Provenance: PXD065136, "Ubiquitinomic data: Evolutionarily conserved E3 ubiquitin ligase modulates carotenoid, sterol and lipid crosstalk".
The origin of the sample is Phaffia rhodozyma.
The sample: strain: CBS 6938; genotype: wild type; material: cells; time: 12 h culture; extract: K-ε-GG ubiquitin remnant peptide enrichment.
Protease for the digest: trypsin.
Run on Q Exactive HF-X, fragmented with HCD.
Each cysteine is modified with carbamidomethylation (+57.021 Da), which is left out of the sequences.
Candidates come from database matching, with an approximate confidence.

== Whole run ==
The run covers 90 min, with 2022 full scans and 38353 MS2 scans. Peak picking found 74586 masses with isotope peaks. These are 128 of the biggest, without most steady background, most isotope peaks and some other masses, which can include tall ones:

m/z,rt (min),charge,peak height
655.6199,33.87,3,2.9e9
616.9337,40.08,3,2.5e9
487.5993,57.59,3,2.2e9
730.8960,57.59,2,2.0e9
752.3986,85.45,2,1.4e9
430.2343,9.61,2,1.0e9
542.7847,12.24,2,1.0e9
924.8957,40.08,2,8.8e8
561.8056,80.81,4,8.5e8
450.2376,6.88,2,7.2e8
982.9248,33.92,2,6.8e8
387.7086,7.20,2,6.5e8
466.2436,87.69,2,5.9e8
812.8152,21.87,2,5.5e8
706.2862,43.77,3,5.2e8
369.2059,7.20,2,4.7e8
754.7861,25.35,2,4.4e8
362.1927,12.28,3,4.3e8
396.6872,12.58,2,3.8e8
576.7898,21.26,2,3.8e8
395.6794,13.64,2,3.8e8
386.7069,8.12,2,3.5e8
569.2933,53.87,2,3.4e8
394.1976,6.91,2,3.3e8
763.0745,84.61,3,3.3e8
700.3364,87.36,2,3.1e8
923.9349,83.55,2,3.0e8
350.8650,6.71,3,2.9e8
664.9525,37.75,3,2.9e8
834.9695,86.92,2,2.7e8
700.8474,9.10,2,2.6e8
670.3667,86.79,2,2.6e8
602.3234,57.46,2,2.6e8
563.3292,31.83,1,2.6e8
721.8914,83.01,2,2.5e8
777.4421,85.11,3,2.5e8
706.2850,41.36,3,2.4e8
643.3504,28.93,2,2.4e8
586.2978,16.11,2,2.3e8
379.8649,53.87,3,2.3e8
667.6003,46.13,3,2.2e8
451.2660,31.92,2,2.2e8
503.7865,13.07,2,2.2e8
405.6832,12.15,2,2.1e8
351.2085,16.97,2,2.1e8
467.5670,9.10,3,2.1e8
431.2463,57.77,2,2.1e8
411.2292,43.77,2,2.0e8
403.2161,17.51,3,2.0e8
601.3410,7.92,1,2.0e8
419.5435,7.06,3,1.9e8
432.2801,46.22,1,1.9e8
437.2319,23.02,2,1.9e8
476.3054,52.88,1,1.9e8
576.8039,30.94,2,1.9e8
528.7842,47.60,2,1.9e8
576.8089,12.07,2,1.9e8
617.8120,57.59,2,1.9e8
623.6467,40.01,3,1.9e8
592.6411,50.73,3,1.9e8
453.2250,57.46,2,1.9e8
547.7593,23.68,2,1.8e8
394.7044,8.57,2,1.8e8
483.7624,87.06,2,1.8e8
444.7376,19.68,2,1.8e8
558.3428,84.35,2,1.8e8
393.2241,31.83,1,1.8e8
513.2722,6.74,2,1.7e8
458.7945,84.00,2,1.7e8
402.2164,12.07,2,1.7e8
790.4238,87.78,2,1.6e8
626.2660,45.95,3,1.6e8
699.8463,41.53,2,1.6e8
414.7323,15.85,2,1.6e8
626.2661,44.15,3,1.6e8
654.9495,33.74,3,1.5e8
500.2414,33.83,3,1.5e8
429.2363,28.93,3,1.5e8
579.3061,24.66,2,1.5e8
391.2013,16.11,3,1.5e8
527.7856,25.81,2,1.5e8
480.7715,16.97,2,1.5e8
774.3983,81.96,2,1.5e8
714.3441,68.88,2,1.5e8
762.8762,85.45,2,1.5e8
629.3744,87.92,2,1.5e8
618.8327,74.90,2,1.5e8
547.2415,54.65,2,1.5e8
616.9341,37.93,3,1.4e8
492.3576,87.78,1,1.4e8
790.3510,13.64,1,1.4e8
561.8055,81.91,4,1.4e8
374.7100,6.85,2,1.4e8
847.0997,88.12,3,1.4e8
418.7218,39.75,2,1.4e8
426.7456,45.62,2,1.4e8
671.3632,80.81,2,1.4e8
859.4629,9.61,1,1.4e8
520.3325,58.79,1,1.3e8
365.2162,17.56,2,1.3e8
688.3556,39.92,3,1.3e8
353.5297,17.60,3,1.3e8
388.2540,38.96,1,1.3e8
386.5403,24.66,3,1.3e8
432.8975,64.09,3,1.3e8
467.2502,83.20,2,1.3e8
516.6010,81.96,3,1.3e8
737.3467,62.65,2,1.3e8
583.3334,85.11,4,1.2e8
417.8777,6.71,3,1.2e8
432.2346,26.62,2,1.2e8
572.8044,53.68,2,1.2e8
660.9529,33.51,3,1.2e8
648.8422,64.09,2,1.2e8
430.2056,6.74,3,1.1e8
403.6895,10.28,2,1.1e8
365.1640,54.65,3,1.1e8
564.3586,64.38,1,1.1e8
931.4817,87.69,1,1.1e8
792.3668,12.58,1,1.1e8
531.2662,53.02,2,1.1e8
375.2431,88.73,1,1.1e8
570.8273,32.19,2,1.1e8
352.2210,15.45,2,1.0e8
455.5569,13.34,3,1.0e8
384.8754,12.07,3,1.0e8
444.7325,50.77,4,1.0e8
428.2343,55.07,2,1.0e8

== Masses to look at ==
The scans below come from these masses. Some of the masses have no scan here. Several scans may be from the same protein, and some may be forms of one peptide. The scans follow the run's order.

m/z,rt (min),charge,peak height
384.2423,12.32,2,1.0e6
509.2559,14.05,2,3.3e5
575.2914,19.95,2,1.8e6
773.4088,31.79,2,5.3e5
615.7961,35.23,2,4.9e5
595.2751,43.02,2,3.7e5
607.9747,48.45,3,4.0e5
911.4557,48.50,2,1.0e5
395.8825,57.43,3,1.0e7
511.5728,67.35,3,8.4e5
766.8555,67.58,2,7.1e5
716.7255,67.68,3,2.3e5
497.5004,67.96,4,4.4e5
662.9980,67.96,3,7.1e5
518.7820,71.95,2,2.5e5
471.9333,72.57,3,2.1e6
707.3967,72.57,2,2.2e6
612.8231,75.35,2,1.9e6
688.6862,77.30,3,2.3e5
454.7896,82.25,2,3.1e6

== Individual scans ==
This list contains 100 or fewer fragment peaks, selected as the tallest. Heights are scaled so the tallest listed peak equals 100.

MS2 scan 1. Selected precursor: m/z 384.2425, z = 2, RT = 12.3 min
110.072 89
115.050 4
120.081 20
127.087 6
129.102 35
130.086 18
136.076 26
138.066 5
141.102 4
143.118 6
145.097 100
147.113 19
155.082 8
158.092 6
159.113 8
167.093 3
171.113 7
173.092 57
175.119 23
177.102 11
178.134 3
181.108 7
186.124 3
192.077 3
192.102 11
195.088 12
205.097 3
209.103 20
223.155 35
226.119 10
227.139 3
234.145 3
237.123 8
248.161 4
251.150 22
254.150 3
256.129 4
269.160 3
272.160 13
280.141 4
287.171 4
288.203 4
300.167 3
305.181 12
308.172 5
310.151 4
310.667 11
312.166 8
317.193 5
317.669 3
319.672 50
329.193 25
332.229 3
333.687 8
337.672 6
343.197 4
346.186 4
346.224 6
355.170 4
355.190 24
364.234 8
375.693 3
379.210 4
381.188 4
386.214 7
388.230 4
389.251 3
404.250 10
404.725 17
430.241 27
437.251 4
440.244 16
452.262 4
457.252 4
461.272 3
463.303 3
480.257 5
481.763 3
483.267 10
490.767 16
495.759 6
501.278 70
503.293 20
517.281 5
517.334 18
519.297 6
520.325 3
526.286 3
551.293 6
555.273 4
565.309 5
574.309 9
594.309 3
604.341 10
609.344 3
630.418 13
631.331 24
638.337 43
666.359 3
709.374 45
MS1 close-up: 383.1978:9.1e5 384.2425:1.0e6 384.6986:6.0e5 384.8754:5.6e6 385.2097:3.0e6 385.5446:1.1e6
Fragment annotation: 147.11 [y1 +K], 248.16 [y2 +T], 305.18 [y3 +G], 404.25 [y4 +V], 517.33 [y5 +I], 630.42 [y6 +I], 251.15 [b2 +HI], 364.23 [b3 +I], 463.30 [b4 +V], 520.33 [b5 +G], 129.10 [y1-H2O], 130.09 [y1-NH3], 287.17 [y3-H2O], 346.22 [b3-H2O], 223.16 [a2], 110.07 [imm(H)]
Leading candidate: HIIVGTK
Confidence in the match: firm
Lower-ranked matches: none found
From: WD40-repeat-containing subunit of the 18S rRNA processing complex (A0A0F7SQI5, Phaffia rhodozyma)

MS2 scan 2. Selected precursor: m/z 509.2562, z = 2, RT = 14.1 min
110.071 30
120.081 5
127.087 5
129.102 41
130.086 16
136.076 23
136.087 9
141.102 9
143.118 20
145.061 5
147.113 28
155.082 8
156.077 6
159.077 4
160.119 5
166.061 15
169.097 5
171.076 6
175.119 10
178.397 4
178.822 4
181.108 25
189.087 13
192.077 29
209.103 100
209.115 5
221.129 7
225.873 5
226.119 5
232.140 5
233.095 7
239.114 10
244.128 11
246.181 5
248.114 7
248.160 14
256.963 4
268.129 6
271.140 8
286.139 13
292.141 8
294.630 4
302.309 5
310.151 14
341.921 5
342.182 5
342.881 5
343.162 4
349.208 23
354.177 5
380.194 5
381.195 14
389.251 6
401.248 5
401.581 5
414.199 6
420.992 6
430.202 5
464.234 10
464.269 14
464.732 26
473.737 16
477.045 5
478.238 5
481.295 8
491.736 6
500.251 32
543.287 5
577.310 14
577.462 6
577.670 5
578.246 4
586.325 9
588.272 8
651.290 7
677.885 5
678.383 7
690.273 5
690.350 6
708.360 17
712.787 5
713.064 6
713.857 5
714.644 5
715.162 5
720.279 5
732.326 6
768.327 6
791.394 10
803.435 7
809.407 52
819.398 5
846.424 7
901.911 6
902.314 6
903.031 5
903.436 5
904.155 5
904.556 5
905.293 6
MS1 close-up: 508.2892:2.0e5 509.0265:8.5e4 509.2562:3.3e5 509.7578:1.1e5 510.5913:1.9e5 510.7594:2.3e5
Fragment annotation: 147.11 [y1 +K], 248.16 [y2 +T], 349.21 [y3 +T], 464.23 [y4 +D], 708.36 [y6 +MI], 809.41 [y7 +T], 473.74 [y8²⁺ +H], 209.10 [b2 +AH], 310.15 [b3 +T], 129.10 [y1-H2O], 130.09 [y1-NH3], 690.35 [y6-H2O], 791.39 [y7-H2O], 464.73 [y8-H2O²⁺], 292.14 [b3-H2O], 651.29 [b6-H2O], 181.11 [a2], 500.25 [precursor-H2O²⁺], 233.10 [TM internal], 239.11 [HT internal], 110.07 [imm(H)]
Leading candidate: AHTMIDTTK
Confidence in the match: firm
Lower-ranked matches: none found
From: Uncharacterized protein (A0A0F7SR99, Phaffia rhodozyma)

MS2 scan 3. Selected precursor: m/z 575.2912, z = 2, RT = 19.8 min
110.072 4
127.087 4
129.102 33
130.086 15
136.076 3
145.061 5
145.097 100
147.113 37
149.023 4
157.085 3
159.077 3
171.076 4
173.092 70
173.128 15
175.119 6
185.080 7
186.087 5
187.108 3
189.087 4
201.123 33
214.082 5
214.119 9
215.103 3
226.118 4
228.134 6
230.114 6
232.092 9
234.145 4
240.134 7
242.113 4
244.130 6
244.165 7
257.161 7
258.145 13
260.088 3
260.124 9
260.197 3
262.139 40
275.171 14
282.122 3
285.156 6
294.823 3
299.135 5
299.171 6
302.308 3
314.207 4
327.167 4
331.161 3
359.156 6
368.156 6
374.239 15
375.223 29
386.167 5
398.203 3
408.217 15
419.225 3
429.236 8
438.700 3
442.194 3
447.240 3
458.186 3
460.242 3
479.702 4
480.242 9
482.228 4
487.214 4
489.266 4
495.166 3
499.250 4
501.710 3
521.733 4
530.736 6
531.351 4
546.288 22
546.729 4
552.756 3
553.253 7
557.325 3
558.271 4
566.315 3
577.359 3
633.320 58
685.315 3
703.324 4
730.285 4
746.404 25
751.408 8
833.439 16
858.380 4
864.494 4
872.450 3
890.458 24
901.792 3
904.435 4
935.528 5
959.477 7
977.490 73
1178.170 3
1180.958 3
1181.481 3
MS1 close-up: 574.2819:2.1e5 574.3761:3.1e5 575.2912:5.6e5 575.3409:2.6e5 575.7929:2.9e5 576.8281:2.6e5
Fragment annotation: 147.11 [y1 +K], 275.17 [y2 +Q], 374.24 [y3 +V], 489.27 [y4 +D], 546.29 [y5 +G], 633.32 [y6 +S], 746.40 [y7 +L], 833.44 [y8 +S], 890.46 [y9 +G], 977.49 [y10 +S], 173.09 [b2 +TA], 260.12 [b3 +S], 129.10 [y1-H2O], 130.09 [y1-NH3], 257.16 [y2-H2O], 258.15 [y2-NH3], 408.22 [y8-H2O²⁺], 872.45 [y9-H2O], 959.48 [y10-H2O], 480.24 [y10-H2O²⁺], 242.11 [b3-H2O], 299.14 [b4-H2O], 386.17 [b5-H2O], 499.25 [b6-H2O], 145.10 [a2], 145.06 [SG internal], 159.08 [AS internal], 173.13 [SL-CO internal], 187.11 [DV-CO internal], 201.12 [SL internal], 214.08 [SGS-H2O internal], 215.10 [DV internal], 228.13 [VQ internal], 232.09 [SGS internal], 260.09 [SGD internal], 359.16 [SGDV internal]
Leading candidate: TASGSLSGDVQK
Confidence in the match: firm
Lower-ranked matches: none found
From: Uncharacterized protein (A0A0F7SR99, Phaffia rhodozyma)

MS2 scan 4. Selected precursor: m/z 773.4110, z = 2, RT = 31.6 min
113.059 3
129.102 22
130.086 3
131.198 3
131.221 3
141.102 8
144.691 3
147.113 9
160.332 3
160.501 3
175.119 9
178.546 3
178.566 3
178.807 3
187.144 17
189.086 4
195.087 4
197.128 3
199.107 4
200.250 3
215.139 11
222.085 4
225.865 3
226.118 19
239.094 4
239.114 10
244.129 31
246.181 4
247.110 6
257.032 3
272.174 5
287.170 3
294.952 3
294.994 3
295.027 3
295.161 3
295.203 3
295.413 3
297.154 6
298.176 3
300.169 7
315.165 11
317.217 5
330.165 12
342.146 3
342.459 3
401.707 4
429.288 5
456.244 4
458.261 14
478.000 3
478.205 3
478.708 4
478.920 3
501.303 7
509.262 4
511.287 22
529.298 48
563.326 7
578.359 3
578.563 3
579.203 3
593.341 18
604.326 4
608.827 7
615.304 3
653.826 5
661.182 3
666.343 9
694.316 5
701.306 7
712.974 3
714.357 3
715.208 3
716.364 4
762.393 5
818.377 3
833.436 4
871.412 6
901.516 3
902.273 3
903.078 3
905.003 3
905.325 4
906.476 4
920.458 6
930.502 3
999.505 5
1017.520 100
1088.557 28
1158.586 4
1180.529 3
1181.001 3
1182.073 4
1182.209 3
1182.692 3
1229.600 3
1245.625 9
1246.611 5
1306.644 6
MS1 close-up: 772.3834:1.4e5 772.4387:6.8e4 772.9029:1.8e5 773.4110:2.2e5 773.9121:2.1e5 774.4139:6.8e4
Fragment annotation: 147.11 [y1 +K], 246.18 [y2 +V], 317.22 [y3 +A], 604.33 [y6 +TAD], 762.39 [y8 +SA], 833.44 [y9 +A], 1017.52 [y11 +PS], 509.26 [y11²⁺], 1088.56 [y12 +A], 608.83 [y13²⁺ +K], 666.34 [y14²⁺ +D], 215.14 [b2 +TL], 330.17 [b3 +D], 458.26 [b4 +K], 529.30 [b5 +A], 1229.60 [b13], 615.30 [b13²⁺], 129.10 [y1-H2O], 130.09 [y1-NH3], 999.51 [y11-H2O], 197.13 [b2-H2O], 511.29 [b5-H2O], 187.14 [a2], 501.30 [a5], 244.13 [DK internal], 315.17 [DKA internal]
Leading candidate: TLDKAPSASATADAVK
Confidence in the match: firm
Lower-ranked matches: none found
From: Uncharacterized protein (A0A0F7SR99, Phaffia rhodozyma)

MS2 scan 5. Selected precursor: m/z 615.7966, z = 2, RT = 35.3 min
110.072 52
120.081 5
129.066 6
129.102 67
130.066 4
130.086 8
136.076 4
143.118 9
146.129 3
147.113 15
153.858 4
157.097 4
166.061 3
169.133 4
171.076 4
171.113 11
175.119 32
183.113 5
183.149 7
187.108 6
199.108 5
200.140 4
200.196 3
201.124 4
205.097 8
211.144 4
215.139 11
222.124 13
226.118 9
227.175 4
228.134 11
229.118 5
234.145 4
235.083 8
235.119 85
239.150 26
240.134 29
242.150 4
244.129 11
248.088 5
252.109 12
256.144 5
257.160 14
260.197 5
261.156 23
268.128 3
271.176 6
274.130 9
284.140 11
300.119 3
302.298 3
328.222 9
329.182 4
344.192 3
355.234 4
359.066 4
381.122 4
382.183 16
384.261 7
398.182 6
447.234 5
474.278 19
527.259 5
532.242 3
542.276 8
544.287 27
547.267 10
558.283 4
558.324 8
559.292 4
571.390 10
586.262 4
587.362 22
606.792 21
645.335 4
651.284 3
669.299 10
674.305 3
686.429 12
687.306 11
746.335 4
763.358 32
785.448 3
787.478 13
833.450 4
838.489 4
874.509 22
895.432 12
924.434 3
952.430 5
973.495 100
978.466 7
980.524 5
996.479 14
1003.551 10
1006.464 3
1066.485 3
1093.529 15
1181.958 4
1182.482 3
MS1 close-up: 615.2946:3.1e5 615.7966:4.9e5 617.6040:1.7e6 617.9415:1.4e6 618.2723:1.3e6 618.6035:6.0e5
Fragment annotation: 147.11 [y1 +K], 261.16 [y2 +N], 447.23 [y3 +W], 544.29 [y4 +P], 645.34 [y5 +T], 895.43 [y7 +SY], 996.48 [y8 +T], 1093.53 [y9 +P], 547.27 [y9²⁺], 235.12 [b2 +HP], 586.26 [b5 +TSY], 687.31 [b6 +T], 129.10 [y1-H2O], 130.09 [y1-NH3], 244.13 [y2-NH3], 527.26 [y4-NH3], 978.47 [y8-H2O], 669.30 [b6-H2O], 952.43 [b8-H2O], 606.79 [precursor-H2O²⁺], 398.18 [PWN internal], 110.07 [imm(H)], 136.08 [imm(Y)]
Leading candidate: HPTSYTPWNK
Confidence in the match: firm
Lower-ranked matches: none found
From: RNA recognition motif domain (A0A0F7SX14, Phaffia rhodozyma)

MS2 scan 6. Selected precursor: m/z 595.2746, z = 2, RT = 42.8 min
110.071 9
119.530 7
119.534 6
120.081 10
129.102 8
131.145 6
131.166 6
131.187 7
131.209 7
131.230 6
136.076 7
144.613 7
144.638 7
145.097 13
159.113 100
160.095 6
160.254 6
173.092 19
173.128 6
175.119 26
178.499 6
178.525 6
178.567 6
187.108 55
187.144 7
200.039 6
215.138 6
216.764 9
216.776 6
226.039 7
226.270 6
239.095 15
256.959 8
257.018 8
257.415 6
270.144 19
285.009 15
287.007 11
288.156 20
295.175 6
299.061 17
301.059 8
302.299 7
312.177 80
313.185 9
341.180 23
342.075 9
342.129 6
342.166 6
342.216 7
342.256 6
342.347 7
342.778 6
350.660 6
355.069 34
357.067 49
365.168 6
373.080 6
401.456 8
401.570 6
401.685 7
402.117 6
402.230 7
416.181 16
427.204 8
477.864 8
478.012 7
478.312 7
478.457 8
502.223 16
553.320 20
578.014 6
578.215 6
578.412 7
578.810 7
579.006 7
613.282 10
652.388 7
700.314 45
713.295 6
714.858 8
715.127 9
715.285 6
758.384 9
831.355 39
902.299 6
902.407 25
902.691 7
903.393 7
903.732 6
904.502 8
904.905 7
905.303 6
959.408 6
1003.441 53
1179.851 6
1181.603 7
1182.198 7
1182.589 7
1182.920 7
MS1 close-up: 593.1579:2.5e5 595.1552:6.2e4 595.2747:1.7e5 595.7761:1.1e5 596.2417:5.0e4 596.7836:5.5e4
Fragment annotation: 175.12 [y1 +R], 312.18 [y2 +H], 427.20 [y3 +D], 613.28 [y4 +W], 700.31 [y5 +S], 350.66 [y5²⁺], 831.36 [y6 +M], 416.18 [y6²⁺], 1003.44 [y8 +TA], 502.22 [y8²⁺], 187.11 [b2 +SV], 288.16 [b3 +T], 270.14 [b3-H2O], 341.18 [b4-H2O], 159.11 [a2], 145.10 [TA-CO internal], 173.09 [TA internal], 110.07 [imm(H)]
Leading candidate: SVTAMSWDHR
Confidence in the match: firm
Lower-ranked matches: none found
From: WD40-repeat-containing subunit of the 18S rRNA processing complex (A0A0F7SQI5, Phaffia rhodozyma)

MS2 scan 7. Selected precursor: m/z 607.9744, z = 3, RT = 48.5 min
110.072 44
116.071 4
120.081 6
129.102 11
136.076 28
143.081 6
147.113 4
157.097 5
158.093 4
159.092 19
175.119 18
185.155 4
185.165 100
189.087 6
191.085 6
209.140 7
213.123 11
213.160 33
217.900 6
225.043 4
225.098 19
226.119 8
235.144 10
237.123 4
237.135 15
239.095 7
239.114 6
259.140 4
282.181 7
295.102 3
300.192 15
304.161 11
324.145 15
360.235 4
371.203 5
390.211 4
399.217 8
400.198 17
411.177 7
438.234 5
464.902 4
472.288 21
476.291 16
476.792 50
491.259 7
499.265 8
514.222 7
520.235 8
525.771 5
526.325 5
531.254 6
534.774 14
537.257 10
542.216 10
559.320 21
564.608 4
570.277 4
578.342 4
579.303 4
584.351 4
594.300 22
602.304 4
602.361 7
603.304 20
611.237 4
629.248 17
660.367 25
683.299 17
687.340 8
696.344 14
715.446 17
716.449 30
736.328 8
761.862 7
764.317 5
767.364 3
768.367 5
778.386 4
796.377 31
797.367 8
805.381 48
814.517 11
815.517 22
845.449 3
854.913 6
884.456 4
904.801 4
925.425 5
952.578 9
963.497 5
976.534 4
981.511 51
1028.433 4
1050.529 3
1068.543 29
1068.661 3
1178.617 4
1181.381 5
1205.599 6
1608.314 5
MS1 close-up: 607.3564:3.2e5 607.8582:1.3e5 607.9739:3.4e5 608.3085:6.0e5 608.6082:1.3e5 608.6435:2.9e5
Fragment annotation: 175.12 [y1 +R], 472.29 [y4 +PVT], 559.32 [y5 +S], 660.37 [y6 +T], 399.22 [y7²⁺ +H], 884.46 [y8 +S], 981.51 [y9 +P], 491.26 [y9²⁺], 1068.54 [y10 +S], 534.77 [y10²⁺], 1205.60 [y11 +H], 603.30 [y11²⁺], 696.34 [y12²⁺ +W], 761.86 [y13²⁺ +M], 805.38 [y14²⁺ +S], 537.26 [y14³⁺], 854.91 [y15²⁺ +V], 570.28 [y15³⁺], 213.16 [b2 +LV], 300.19 [b3 +S], 158.09 [y1-NH3], 259.14 [y2-NH3], 390.21 [y7-H2O²⁺], 963.50 [y9-H2O], 1050.53 [y10-H2O], 525.77 [y10-H2O²⁺], 594.30 [y11-H2O²⁺], 687.34 [y12-H2O²⁺], 796.38 [y14-H2O²⁺], 282.18 [b3-H2O], 185.17 [a2], 602.30 [precursor-NH3³⁺], 189.09 [TS internal], 225.10 [HS internal], 239.11 [HT internal], 324.15 [WH internal], 411.18 [WHS internal], 542.22 [SMWH internal], 110.07 [imm(H)], 159.09 [imm(W)]
Leading candidate: LVSMWHSPSHTSPVTR
Confidence in the match: firm
Lower-ranked matches: none found
From: WD40-repeat-containing subunit of the 18S rRNA processing complex (A0A0F7SQI5, Phaffia rhodozyma)
Probable second peptide in the scan: TYKGGNDYEIYTDER (3+), giving 304.16 [y2], 520.24 [y4], 683.30 [y5], 736.33 [b7], 925.43 [y7], 1028.43 [b9]

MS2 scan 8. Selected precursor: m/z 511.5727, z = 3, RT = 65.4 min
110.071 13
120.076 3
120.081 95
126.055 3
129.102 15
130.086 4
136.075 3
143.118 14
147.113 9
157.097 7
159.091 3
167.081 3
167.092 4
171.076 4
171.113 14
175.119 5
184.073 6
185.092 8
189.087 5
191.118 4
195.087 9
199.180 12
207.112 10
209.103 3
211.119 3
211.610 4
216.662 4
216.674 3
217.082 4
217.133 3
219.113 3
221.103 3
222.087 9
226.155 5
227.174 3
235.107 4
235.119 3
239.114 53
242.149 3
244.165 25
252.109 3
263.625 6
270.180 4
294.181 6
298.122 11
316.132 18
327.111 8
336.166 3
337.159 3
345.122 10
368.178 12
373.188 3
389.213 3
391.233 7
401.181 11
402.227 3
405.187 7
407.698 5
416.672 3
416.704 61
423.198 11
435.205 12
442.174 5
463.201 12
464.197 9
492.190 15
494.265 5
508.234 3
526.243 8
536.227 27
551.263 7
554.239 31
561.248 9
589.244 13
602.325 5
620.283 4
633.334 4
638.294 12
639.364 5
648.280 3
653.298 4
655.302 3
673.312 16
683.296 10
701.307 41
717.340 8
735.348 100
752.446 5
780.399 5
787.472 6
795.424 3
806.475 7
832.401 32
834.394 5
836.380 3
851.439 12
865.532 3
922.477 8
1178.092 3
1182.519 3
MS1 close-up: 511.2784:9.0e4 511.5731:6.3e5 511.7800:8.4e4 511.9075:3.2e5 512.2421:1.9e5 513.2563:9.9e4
Fragment annotation: 147.11 [y1 +K], 244.17 [y2 +P], 391.23 [y3 +F], 551.26 [y4 +C], 638.29 [y5 +S], 735.35 [y6 +P], 368.18 [y6²⁺], 832.40 [y7 +P], 416.70 [y7²⁺], 239.11 [b2 +TH], 336.17 [b3 +P], 423.20 [b4 +S], 554.24 [b5 +M], 701.31 [b6 +F], 129.10 [y1-H2O], 130.09 [y1-NH3], 226.16 [y2-H2O], 620.28 [y5-H2O], 717.34 [y6-H2O], 407.70 [y7-H2O²⁺], 221.10 [b2-H2O], 405.19 [b4-H2O], 536.23 [b5-H2O], 683.30 [b6-H2O], 211.12 [a2], 526.24 [a5], 673.31 [a6], 157.10 [PS-CO internal], 167.08 [PS-H2O internal], 185.09 [PS internal], 235.12 [HP internal], 298.12 [PSM-H2O internal], 316.13 [PSM internal], 327.11 [PSC-H2O internal], 345.12 [PSC internal], 442.17 [PPSC internal], 463.20 [PSMF internal], 492.19 [PSCF internal], 589.24 [PPSCF internal], 110.07 [imm(H)], 120.08 [imm(F)]
Leading candidate: THPSMFPPSCFPK
Confidence in the match: firm
Lower-ranked matches: none found
From: Dihydroorotate dehydrogenase (quinone), mitochondrial (A0A0F7SIS7, Phaffia rhodozyma)

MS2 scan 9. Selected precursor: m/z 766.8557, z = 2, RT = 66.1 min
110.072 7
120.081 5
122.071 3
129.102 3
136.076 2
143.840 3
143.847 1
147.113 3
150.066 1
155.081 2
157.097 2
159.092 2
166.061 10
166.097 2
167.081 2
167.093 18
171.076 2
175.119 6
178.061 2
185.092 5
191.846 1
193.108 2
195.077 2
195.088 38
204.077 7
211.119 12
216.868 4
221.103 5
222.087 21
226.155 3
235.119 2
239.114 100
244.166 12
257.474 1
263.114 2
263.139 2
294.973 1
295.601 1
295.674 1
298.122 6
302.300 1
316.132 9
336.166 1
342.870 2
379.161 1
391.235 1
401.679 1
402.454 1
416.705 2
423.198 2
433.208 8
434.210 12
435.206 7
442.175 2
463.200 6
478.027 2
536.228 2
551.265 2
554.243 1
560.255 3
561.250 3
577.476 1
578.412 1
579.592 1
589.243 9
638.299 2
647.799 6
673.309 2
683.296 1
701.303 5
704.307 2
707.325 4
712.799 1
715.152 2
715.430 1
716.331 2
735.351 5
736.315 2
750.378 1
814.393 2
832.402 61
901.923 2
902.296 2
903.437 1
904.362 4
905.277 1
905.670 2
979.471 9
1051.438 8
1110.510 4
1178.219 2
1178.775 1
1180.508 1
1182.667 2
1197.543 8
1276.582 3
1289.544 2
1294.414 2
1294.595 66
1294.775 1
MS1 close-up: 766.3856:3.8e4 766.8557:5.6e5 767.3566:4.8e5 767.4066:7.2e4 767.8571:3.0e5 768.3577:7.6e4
Same neutral mass as scan 8, at another charge. Shared peaks include that scan's y1, y2, y3, y4, y5, y6, y7 and y7²⁺.
Fragment annotation: 147.11 [y1 +K], 244.17 [y2 +P], 391.24 [y3 +F], 551.27 [y4 +C], 638.30 [y5 +S], 735.35 [y6 +P], 832.40 [y7 +P], 416.71 [y7²⁺], 979.47 [y8 +F], 1110.51 [y9 +M], 1197.54 [y10 +S], 1294.60 [y11 +P], 647.80 [y11²⁺], 716.33 [y12²⁺ +H], 239.11 [b2 +TH], 336.17 [b3 +P], 423.20 [b4 +S], 554.24 [b5 +M], 701.30 [b6 +F], 1289.54 [b11], 129.10 [y1-H2O], 226.16 [y2-H2O], 814.39 [y7-H2O], 1180.51 [y10-NH3], 1276.58 [y11-H2O], 707.33 [y12-H2O²⁺], 221.10 [b2-H2O], 536.23 [b5-H2O], 683.30 [b6-H2O], 211.12 [a2], 673.31 [a6], 157.10 [PS-CO internal], 167.08 [PS-H2O internal], 185.09 [PS internal], 235.12 [HP internal], 298.12 [PSM-H2O internal], 316.13 [PSM internal], 442.18 [PPSC internal], 463.20 [PSMF internal], 560.26 [PSMFP internal], 589.24 [PPSCF internal], 110.07 [imm(H)], 120.08 [imm(F)]
Leading candidate: THPSMFPPSCFPK
Confidence in the match: firm
Lower-ranked matches: none found
From: Dihydroorotate dehydrogenase (quinone), mitochondrial (A0A0F7SIS7, Phaffia rhodozyma)

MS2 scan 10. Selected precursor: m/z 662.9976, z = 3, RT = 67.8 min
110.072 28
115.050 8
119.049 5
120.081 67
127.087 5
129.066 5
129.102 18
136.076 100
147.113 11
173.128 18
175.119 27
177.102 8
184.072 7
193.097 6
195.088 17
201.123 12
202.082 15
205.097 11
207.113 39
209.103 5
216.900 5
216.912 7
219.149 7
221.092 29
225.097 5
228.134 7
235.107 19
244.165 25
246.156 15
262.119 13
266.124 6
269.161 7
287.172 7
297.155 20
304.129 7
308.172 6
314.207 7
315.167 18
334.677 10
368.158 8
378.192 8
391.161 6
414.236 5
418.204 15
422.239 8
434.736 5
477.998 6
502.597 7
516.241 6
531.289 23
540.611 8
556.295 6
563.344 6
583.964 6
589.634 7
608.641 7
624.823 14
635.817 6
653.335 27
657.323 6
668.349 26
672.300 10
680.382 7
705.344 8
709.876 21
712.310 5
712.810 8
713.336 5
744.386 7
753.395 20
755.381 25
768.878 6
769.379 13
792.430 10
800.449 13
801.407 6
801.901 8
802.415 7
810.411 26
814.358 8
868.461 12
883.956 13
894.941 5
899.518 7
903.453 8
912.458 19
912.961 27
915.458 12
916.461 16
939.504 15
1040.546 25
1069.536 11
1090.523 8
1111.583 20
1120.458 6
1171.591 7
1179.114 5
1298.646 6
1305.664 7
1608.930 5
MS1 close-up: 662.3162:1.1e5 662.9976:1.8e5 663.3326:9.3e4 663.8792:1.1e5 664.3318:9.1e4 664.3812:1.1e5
Fragment annotation: 175.12 [y1 +R], 418.20 [y3 +QD], 531.29 [y4 +I], 668.35 [y5 +H], 334.68 [y5²⁺], 755.38 [y6 +S], 378.19 [y6²⁺], 868.46 [y7 +L], 434.74 [y7²⁺], 939.50 [y8 +A], 1040.55 [y9 +T], 1111.58 [y10 +A], 556.30 [y10²⁺], 624.82 [y11²⁺ +H], 1305.66 [y12 +G], 653.34 [y12²⁺], 709.88 [y13²⁺ +L], 753.40 [y14²⁺ +S], 810.41 [y15²⁺ +N], 540.61 [y15³⁺], 883.96 [y16²⁺ +F], 589.63 [y16³⁺], 912.46 [y17²⁺ +G], 608.64 [y17³⁺], 221.09 [b2 +YG], 368.16 [b3 +F], 744.39 [y14-H2O²⁺], 801.41 [y15-H2O²⁺], 801.90 [y15-NH3²⁺], 903.45 [y17-H2O²⁺], 193.10 [a2], 657.32 [precursor-NH3³⁺], 173.13 [SL-CO internal], 177.10 [GF-CO internal], 184.07 [NS-H2O internal], 195.09 [GH internal], 201.12 [SL internal], 202.08 [NS internal], 205.10 [GF internal], 209.10 [HA internal], 225.10 [SH internal], 262.12 [FN internal], 266.12 [GHA internal], 297.16 [NSL-H2O internal], 308.17 [LGH internal], 315.17 [NSL internal], 110.07 [imm(H)], 120.08 [imm(F)], 136.08 [imm(Y)], 912.96 [y17²⁺ isotope]
Leading candidate: YGFNSLGHATALSHIQDR
Confidence in the match: firm
Lower-ranked matches: none found
From: Dihydroorotate dehydrogenase (quinone), mitochondrial (A0A0F7SIS7, Phaffia rhodozyma)

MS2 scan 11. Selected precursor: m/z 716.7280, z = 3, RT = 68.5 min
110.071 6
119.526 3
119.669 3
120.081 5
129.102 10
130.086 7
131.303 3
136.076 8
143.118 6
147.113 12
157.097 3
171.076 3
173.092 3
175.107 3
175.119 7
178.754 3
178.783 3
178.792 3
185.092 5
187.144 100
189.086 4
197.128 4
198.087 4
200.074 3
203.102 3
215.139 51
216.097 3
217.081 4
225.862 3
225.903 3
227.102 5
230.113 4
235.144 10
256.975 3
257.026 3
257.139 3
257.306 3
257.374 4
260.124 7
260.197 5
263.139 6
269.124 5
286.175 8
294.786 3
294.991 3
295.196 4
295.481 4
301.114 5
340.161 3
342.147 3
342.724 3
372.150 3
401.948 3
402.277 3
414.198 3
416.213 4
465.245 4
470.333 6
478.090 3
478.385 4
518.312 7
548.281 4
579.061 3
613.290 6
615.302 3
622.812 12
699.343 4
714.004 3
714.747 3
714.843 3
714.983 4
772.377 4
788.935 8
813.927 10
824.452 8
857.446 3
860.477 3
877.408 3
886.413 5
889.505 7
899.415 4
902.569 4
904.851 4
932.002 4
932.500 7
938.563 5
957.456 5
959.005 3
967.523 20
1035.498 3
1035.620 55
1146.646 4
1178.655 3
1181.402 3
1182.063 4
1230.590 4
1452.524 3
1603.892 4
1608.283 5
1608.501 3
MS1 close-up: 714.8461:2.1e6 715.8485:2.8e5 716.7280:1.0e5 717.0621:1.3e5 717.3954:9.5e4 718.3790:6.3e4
Fragment annotation: 147.11 [y1 +K], 260.20 [y2 +L], 187.14 [y3²⁺ +L], 470.33 [y4 +P], 938.56 [y8], 1035.62 [y9 +P], 518.31 [y9²⁺], 788.94 [y14²⁺], 824.45 [y15²⁺ +A], 932.00 [y18²⁺ +GSA], 967.52 [y19²⁺ +A], 215.14 [b2 +TL], 286.18 [b3 +A], 129.10 [y1-H2O], 130.09 [y1-NH3], 1146.65 [y10-NH3], 959.01 [y19-NH3²⁺], 197.13 [b2-H2O], 198.09 [AGS-H2O internal], 216.10 [AGS internal], 227.10 [PE internal], 230.11 [SAA internal], 301.11 [GDQ internal], 372.15 [AGDQ internal], 414.20 [GDQL internal], 932.50 [y18²⁺ isotope]
Leading candidate: TLAGSAAGDQLQPPEKNPLLK
Confidence in the match: firm
Lower-ranked matches: none found
From: WD40-repeat-containing subunit of the 18S rRNA processing complex (A0A0F7SQI5, Phaffia rhodozyma)

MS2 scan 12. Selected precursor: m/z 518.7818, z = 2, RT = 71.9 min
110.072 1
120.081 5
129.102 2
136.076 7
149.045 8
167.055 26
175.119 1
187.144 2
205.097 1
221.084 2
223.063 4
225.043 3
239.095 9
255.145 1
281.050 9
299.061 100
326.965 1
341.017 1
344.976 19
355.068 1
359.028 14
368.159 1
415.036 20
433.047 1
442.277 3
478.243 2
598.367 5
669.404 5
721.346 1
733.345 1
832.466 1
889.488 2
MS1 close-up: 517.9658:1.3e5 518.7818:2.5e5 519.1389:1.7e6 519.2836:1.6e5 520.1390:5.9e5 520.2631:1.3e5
Fragment annotation: 175.12 [y1 +R], 442.28 [y4 +GLP], 598.37 [y6 +GV], 669.40 [y7 +A], 832.47 [y8 +Y], 889.49 [y9 +G], 205.10 [b2 +FG], 368.16 [b3 +Y], 255.15 [y2-NH3], 120.08 [imm(F)], 136.08 [imm(Y)]
Leading candidate: FGYAGVGLPR
Confidence in the match: good
Lower-ranked matches: none found
From: Dihydroorotate dehydrogenase (quinone), mitochondrial (A0A0F7SIS7, Phaffia rhodozyma)

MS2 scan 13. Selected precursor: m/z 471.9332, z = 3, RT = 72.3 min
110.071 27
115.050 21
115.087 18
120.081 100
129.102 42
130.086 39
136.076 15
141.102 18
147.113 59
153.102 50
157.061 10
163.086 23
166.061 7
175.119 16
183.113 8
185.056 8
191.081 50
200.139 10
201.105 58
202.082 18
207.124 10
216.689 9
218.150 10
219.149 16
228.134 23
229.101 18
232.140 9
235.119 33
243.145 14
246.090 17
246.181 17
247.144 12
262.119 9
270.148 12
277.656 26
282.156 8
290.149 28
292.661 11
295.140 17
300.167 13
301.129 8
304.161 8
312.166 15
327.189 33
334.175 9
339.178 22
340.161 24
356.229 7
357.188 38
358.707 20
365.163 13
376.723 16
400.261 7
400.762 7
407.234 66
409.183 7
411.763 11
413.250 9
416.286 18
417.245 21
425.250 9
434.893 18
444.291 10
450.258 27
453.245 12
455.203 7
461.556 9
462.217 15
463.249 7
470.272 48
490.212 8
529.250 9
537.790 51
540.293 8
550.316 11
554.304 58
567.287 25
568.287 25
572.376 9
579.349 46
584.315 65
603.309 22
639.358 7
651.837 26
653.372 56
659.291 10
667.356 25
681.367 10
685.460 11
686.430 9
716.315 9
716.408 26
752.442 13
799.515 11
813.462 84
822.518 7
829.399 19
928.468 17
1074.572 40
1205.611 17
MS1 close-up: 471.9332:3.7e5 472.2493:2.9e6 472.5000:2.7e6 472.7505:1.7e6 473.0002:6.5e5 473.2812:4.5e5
Fragment annotation: 147.11 [y1 +K], 218.15 [y2 +A], 572.38 [y5 +LQL], 685.46 [y6 +L], 822.52 [y7 +H], 411.76 [y7²⁺], 550.32 [y9²⁺ +NY], 202.08 [b2 +SN], 129.10 [y1-H2O], 130.09 [y1-NH3], 200.14 [y2-H2O], 185.06 [b2-NH3], 110.07 [imm(H)], 136.08 [imm(Y)]
Leading candidate: SNINYHLLQLAK
Confidence in the match: good
Lower-ranked matches: none found
From: 37S ribosomal protein mrp10, mitochondrial (A0A0F7SW62, Phaffia rhodozyma)

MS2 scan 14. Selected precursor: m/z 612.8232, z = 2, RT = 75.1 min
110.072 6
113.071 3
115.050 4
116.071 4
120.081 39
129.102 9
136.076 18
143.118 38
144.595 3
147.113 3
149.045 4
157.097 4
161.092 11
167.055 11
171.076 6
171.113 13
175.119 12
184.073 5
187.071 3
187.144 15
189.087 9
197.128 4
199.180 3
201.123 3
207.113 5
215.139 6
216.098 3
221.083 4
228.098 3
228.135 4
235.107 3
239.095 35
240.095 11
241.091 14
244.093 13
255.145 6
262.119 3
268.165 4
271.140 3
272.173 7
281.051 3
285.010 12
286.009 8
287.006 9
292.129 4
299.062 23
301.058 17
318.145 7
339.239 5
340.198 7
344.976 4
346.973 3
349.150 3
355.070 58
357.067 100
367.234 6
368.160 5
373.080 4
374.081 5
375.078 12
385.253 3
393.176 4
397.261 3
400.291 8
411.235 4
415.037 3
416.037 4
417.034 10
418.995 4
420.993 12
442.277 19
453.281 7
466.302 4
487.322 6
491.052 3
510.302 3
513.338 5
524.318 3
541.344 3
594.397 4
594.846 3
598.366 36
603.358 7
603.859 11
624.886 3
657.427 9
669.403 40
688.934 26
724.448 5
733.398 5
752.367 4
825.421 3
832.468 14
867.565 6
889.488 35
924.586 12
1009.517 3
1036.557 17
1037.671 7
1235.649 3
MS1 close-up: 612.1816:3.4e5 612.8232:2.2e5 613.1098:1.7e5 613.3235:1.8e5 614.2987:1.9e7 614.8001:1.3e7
Against scan 12, this peptide measures about 188.08 Da heavier. Shared peaks include scan 12's y1, y4, y6, y7, y8 and y9. Shifted by that mass: that scan's b2 to 393.18 (b4 here).
Fragment annotation: 175.12 [y1 +R], 272.17 [y2 +P], 385.25 [y3 +L], 442.28 [y4 +G], 541.34 [y5 +V], 598.37 [y6 +G], 669.40 [y7 +A], 832.47 [y8 +Y], 889.49 [y9 +G], 1036.56 [y10 +F], 189.09 [b2 +TS], 393.18 [b4 +FG], 255.15 [y2-NH3], 524.32 [y5-NH3], 171.08 [b2-H2O], 318.15 [b3-H2O], 161.09 [a2], 228.14 [AGV internal], 268.17 [GLP internal], 292.13 [SFG internal], 349.15 [GYAG internal], 367.23 [VGLP internal], 368.16 [FGY internal], 120.08 [imm(F)], 136.08 [imm(Y)]
Leading candidate: TSFGYAGVGLPR
Confidence in the match: firm
Lower-ranked matches: none found
From: Dihydroorotate dehydrogenase (quinone), mitochondrial (A0A0F7SIS7, Phaffia rhodozyma)

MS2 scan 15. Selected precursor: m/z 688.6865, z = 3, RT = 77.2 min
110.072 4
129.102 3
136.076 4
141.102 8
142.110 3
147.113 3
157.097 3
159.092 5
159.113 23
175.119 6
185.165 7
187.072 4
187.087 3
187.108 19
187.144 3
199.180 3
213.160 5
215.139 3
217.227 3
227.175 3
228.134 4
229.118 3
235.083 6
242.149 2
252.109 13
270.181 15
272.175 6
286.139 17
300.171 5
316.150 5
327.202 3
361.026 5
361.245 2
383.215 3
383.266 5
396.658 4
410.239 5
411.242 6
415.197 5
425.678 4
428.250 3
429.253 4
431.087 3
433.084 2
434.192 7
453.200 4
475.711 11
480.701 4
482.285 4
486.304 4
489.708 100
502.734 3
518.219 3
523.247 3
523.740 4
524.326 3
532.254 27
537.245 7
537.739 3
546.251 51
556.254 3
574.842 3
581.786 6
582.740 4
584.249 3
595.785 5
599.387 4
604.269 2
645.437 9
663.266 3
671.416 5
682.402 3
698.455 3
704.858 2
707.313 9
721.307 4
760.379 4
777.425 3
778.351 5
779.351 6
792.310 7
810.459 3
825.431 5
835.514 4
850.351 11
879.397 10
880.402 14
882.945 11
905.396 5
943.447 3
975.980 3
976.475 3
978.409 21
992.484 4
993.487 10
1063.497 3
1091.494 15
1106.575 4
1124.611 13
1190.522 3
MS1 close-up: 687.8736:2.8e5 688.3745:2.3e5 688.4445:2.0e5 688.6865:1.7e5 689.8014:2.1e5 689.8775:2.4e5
Fragment annotation: 175.12 [y1 +R], 383.22 [y3 +AH], 482.29 [y4 +V], 682.40 [y6 +TV], 810.46 [y7 +Q], 704.86 [y12²⁺], 825.43 [y14²⁺ +LQ], 882.95 [y15²⁺ +D], 975.98 [y16²⁺ +W], 300.17 [b2 +LW], 415.20 [b3 +D], 760.38 [y13-NH3²⁺], 272.18 [a2], 110.07 [imm(H)], 159.09 [imm(W)], 976.48 [y16²⁺ isotope]
Leading candidate: LWDLQTSHCIQTVVAHR
Confidence in the match: good
Lower-ranked matches: none found
From: WD40-repeat-containing subunit of the 18S rRNA processing complex (A0A0F7SQI5, Phaffia rhodozyma)
Probable second peptide in the scan: GVLLLTAGTDCVR (2+), giving 157.10 [b2], 270.18 [b3], 383.27 [b4], 707.31 [y6], 778.35 [y7], 879.40 [y8], 992.48 [y9]

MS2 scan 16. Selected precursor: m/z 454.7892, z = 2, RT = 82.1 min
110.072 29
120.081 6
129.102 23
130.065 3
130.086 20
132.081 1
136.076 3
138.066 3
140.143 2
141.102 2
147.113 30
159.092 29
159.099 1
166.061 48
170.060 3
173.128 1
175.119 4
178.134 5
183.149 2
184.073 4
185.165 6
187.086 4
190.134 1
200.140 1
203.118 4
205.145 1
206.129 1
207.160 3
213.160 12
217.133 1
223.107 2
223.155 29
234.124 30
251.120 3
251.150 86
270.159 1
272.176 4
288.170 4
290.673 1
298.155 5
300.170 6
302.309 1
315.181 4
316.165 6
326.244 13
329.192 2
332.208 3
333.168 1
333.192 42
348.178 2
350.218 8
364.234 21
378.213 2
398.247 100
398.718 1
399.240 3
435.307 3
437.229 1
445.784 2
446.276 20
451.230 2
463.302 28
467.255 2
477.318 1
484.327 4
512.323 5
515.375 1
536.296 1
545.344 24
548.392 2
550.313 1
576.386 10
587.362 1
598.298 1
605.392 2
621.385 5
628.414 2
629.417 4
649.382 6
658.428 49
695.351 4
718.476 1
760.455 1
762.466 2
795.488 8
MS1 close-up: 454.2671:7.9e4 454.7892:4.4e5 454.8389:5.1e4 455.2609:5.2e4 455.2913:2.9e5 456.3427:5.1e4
Fragment annotation: 175.12 [y1 +R], 545.34 [y4 +EKI], 658.43 [y5 +L], 795.49 [y6 +H], 398.25 [y6²⁺], 251.15 [b2 +LH], 364.23 [b3 +L], 223.16 [a2], 445.78 [precursor-H2O²⁺], 446.28 [precursor-NH3²⁺], 110.07 [imm(H)]
Leading candidate: LHLEKIR
Confidence in the match: fair
Lower-ranked matches: none found
From: RNA recognition motif domain (A0A0F7SX14, Phaffia rhodozyma), if the peptide is right

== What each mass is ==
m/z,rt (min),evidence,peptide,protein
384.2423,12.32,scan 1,HIIVGTK,WD40-repeat-containing subunit of the 18S rRNA processing complex (A0A0F7SQI5)
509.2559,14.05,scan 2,AHTMIDTTK,Uncharacterized protein (A0A0F7SR99)
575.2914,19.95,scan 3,TASGSLSGDVQK,Uncharacterized protein (A0A0F7SR99)
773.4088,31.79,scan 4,TLDKAPSASATADAVK,Uncharacterized protein (A0A0F7SR99)
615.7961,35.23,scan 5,HPTSYTPWNK,RNA recognition motif domain (A0A0F7SX14)
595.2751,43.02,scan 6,SVTAMSWDHR,WD40-repeat-containing subunit of the 18S rRNA processing complex (A0A0F7SQI5)
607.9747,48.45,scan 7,LVSMWHSPSHTSPVTR,WD40-repeat-containing subunit of the 18S rRNA processing complex (A0A0F7SQI5)
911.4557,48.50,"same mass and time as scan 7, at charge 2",LVSMWHSPSHTSPVTR,WD40-repeat-containing subunit of the 18S rRNA processing complex (A0A0F7SQI5)
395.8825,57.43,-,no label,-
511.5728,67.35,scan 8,THPSMFPPSCFPK,"Dihydroorotate dehydrogenase (quinone), mitochondrial (A0A0F7SIS7)"
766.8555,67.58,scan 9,THPSMFPPSCFPK,"Dihydroorotate dehydrogenase (quinone), mitochondrial (A0A0F7SIS7)"
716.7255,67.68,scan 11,TLAGSAAGDQLQPPEKNPLLK,WD40-repeat-containing subunit of the 18S rRNA processing complex (A0A0F7SQI5)
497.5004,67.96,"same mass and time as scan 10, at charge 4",YGFNSLGHATALSHIQDR,"Dihydroorotate dehydrogenase (quinone), mitochondrial (A0A0F7SIS7)"
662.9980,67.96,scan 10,YGFNSLGHATALSHIQDR,"Dihydroorotate dehydrogenase (quinone), mitochondrial (A0A0F7SIS7)"
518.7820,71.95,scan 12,FGYAGVGLPR,"Dihydroorotate dehydrogenase (quinone), mitochondrial (A0A0F7SIS7)"
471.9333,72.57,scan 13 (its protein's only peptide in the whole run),SNINYHLLQLAK,"37S ribosomal protein mrp10, mitochondrial (A0A0F7SW62) (rests on one peptide)"
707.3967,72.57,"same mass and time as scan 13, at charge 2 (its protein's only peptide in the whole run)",SNINYHLLQLAK,"37S ribosomal protein mrp10, mitochondrial (A0A0F7SW62) (rests on one peptide)"
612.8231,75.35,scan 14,TSFGYAGVGLPR,"Dihydroorotate dehydrogenase (quinone), mitochondrial (A0A0F7SIS7)"
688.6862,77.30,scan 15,LWDLQTSHCIQTVVAHR,WD40-repeat-containing subunit of the 18S rRNA processing complex (A0A0F7SQI5)
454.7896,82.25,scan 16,LHLEKIR (uncertain),"RNA recognition motif domain (A0A0F7SX14), if the peptide is right"

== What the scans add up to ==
- Scans 1, 6, 7, 11 and 15: 5 peptides of WD40-repeat-containing subunit of the 18S rRNA processing complex (A0A0F7SQI5, Phaffia rhodozyma). These scans cover residues 49-64, 120-129, 192-208, 499-505 and 832-852 of its 999 residues.
- Scans 2, 3 and 4: 3 peptides of Uncharacterized protein (A0A0F7SR99, Phaffia rhodozyma). These scans cover residues 95-103, 409-420 and 432-447 of its 510 residues.
- Scans 8, 9, 10, 12 and 14: 4 peptides of Dihydroorotate dehydrogenase (quinone), mitochondrial (A0A0F7SIS7, Phaffia rhodozyma). These scans cover residues 178-195, 202-214 and 418-429 of its 459 residues.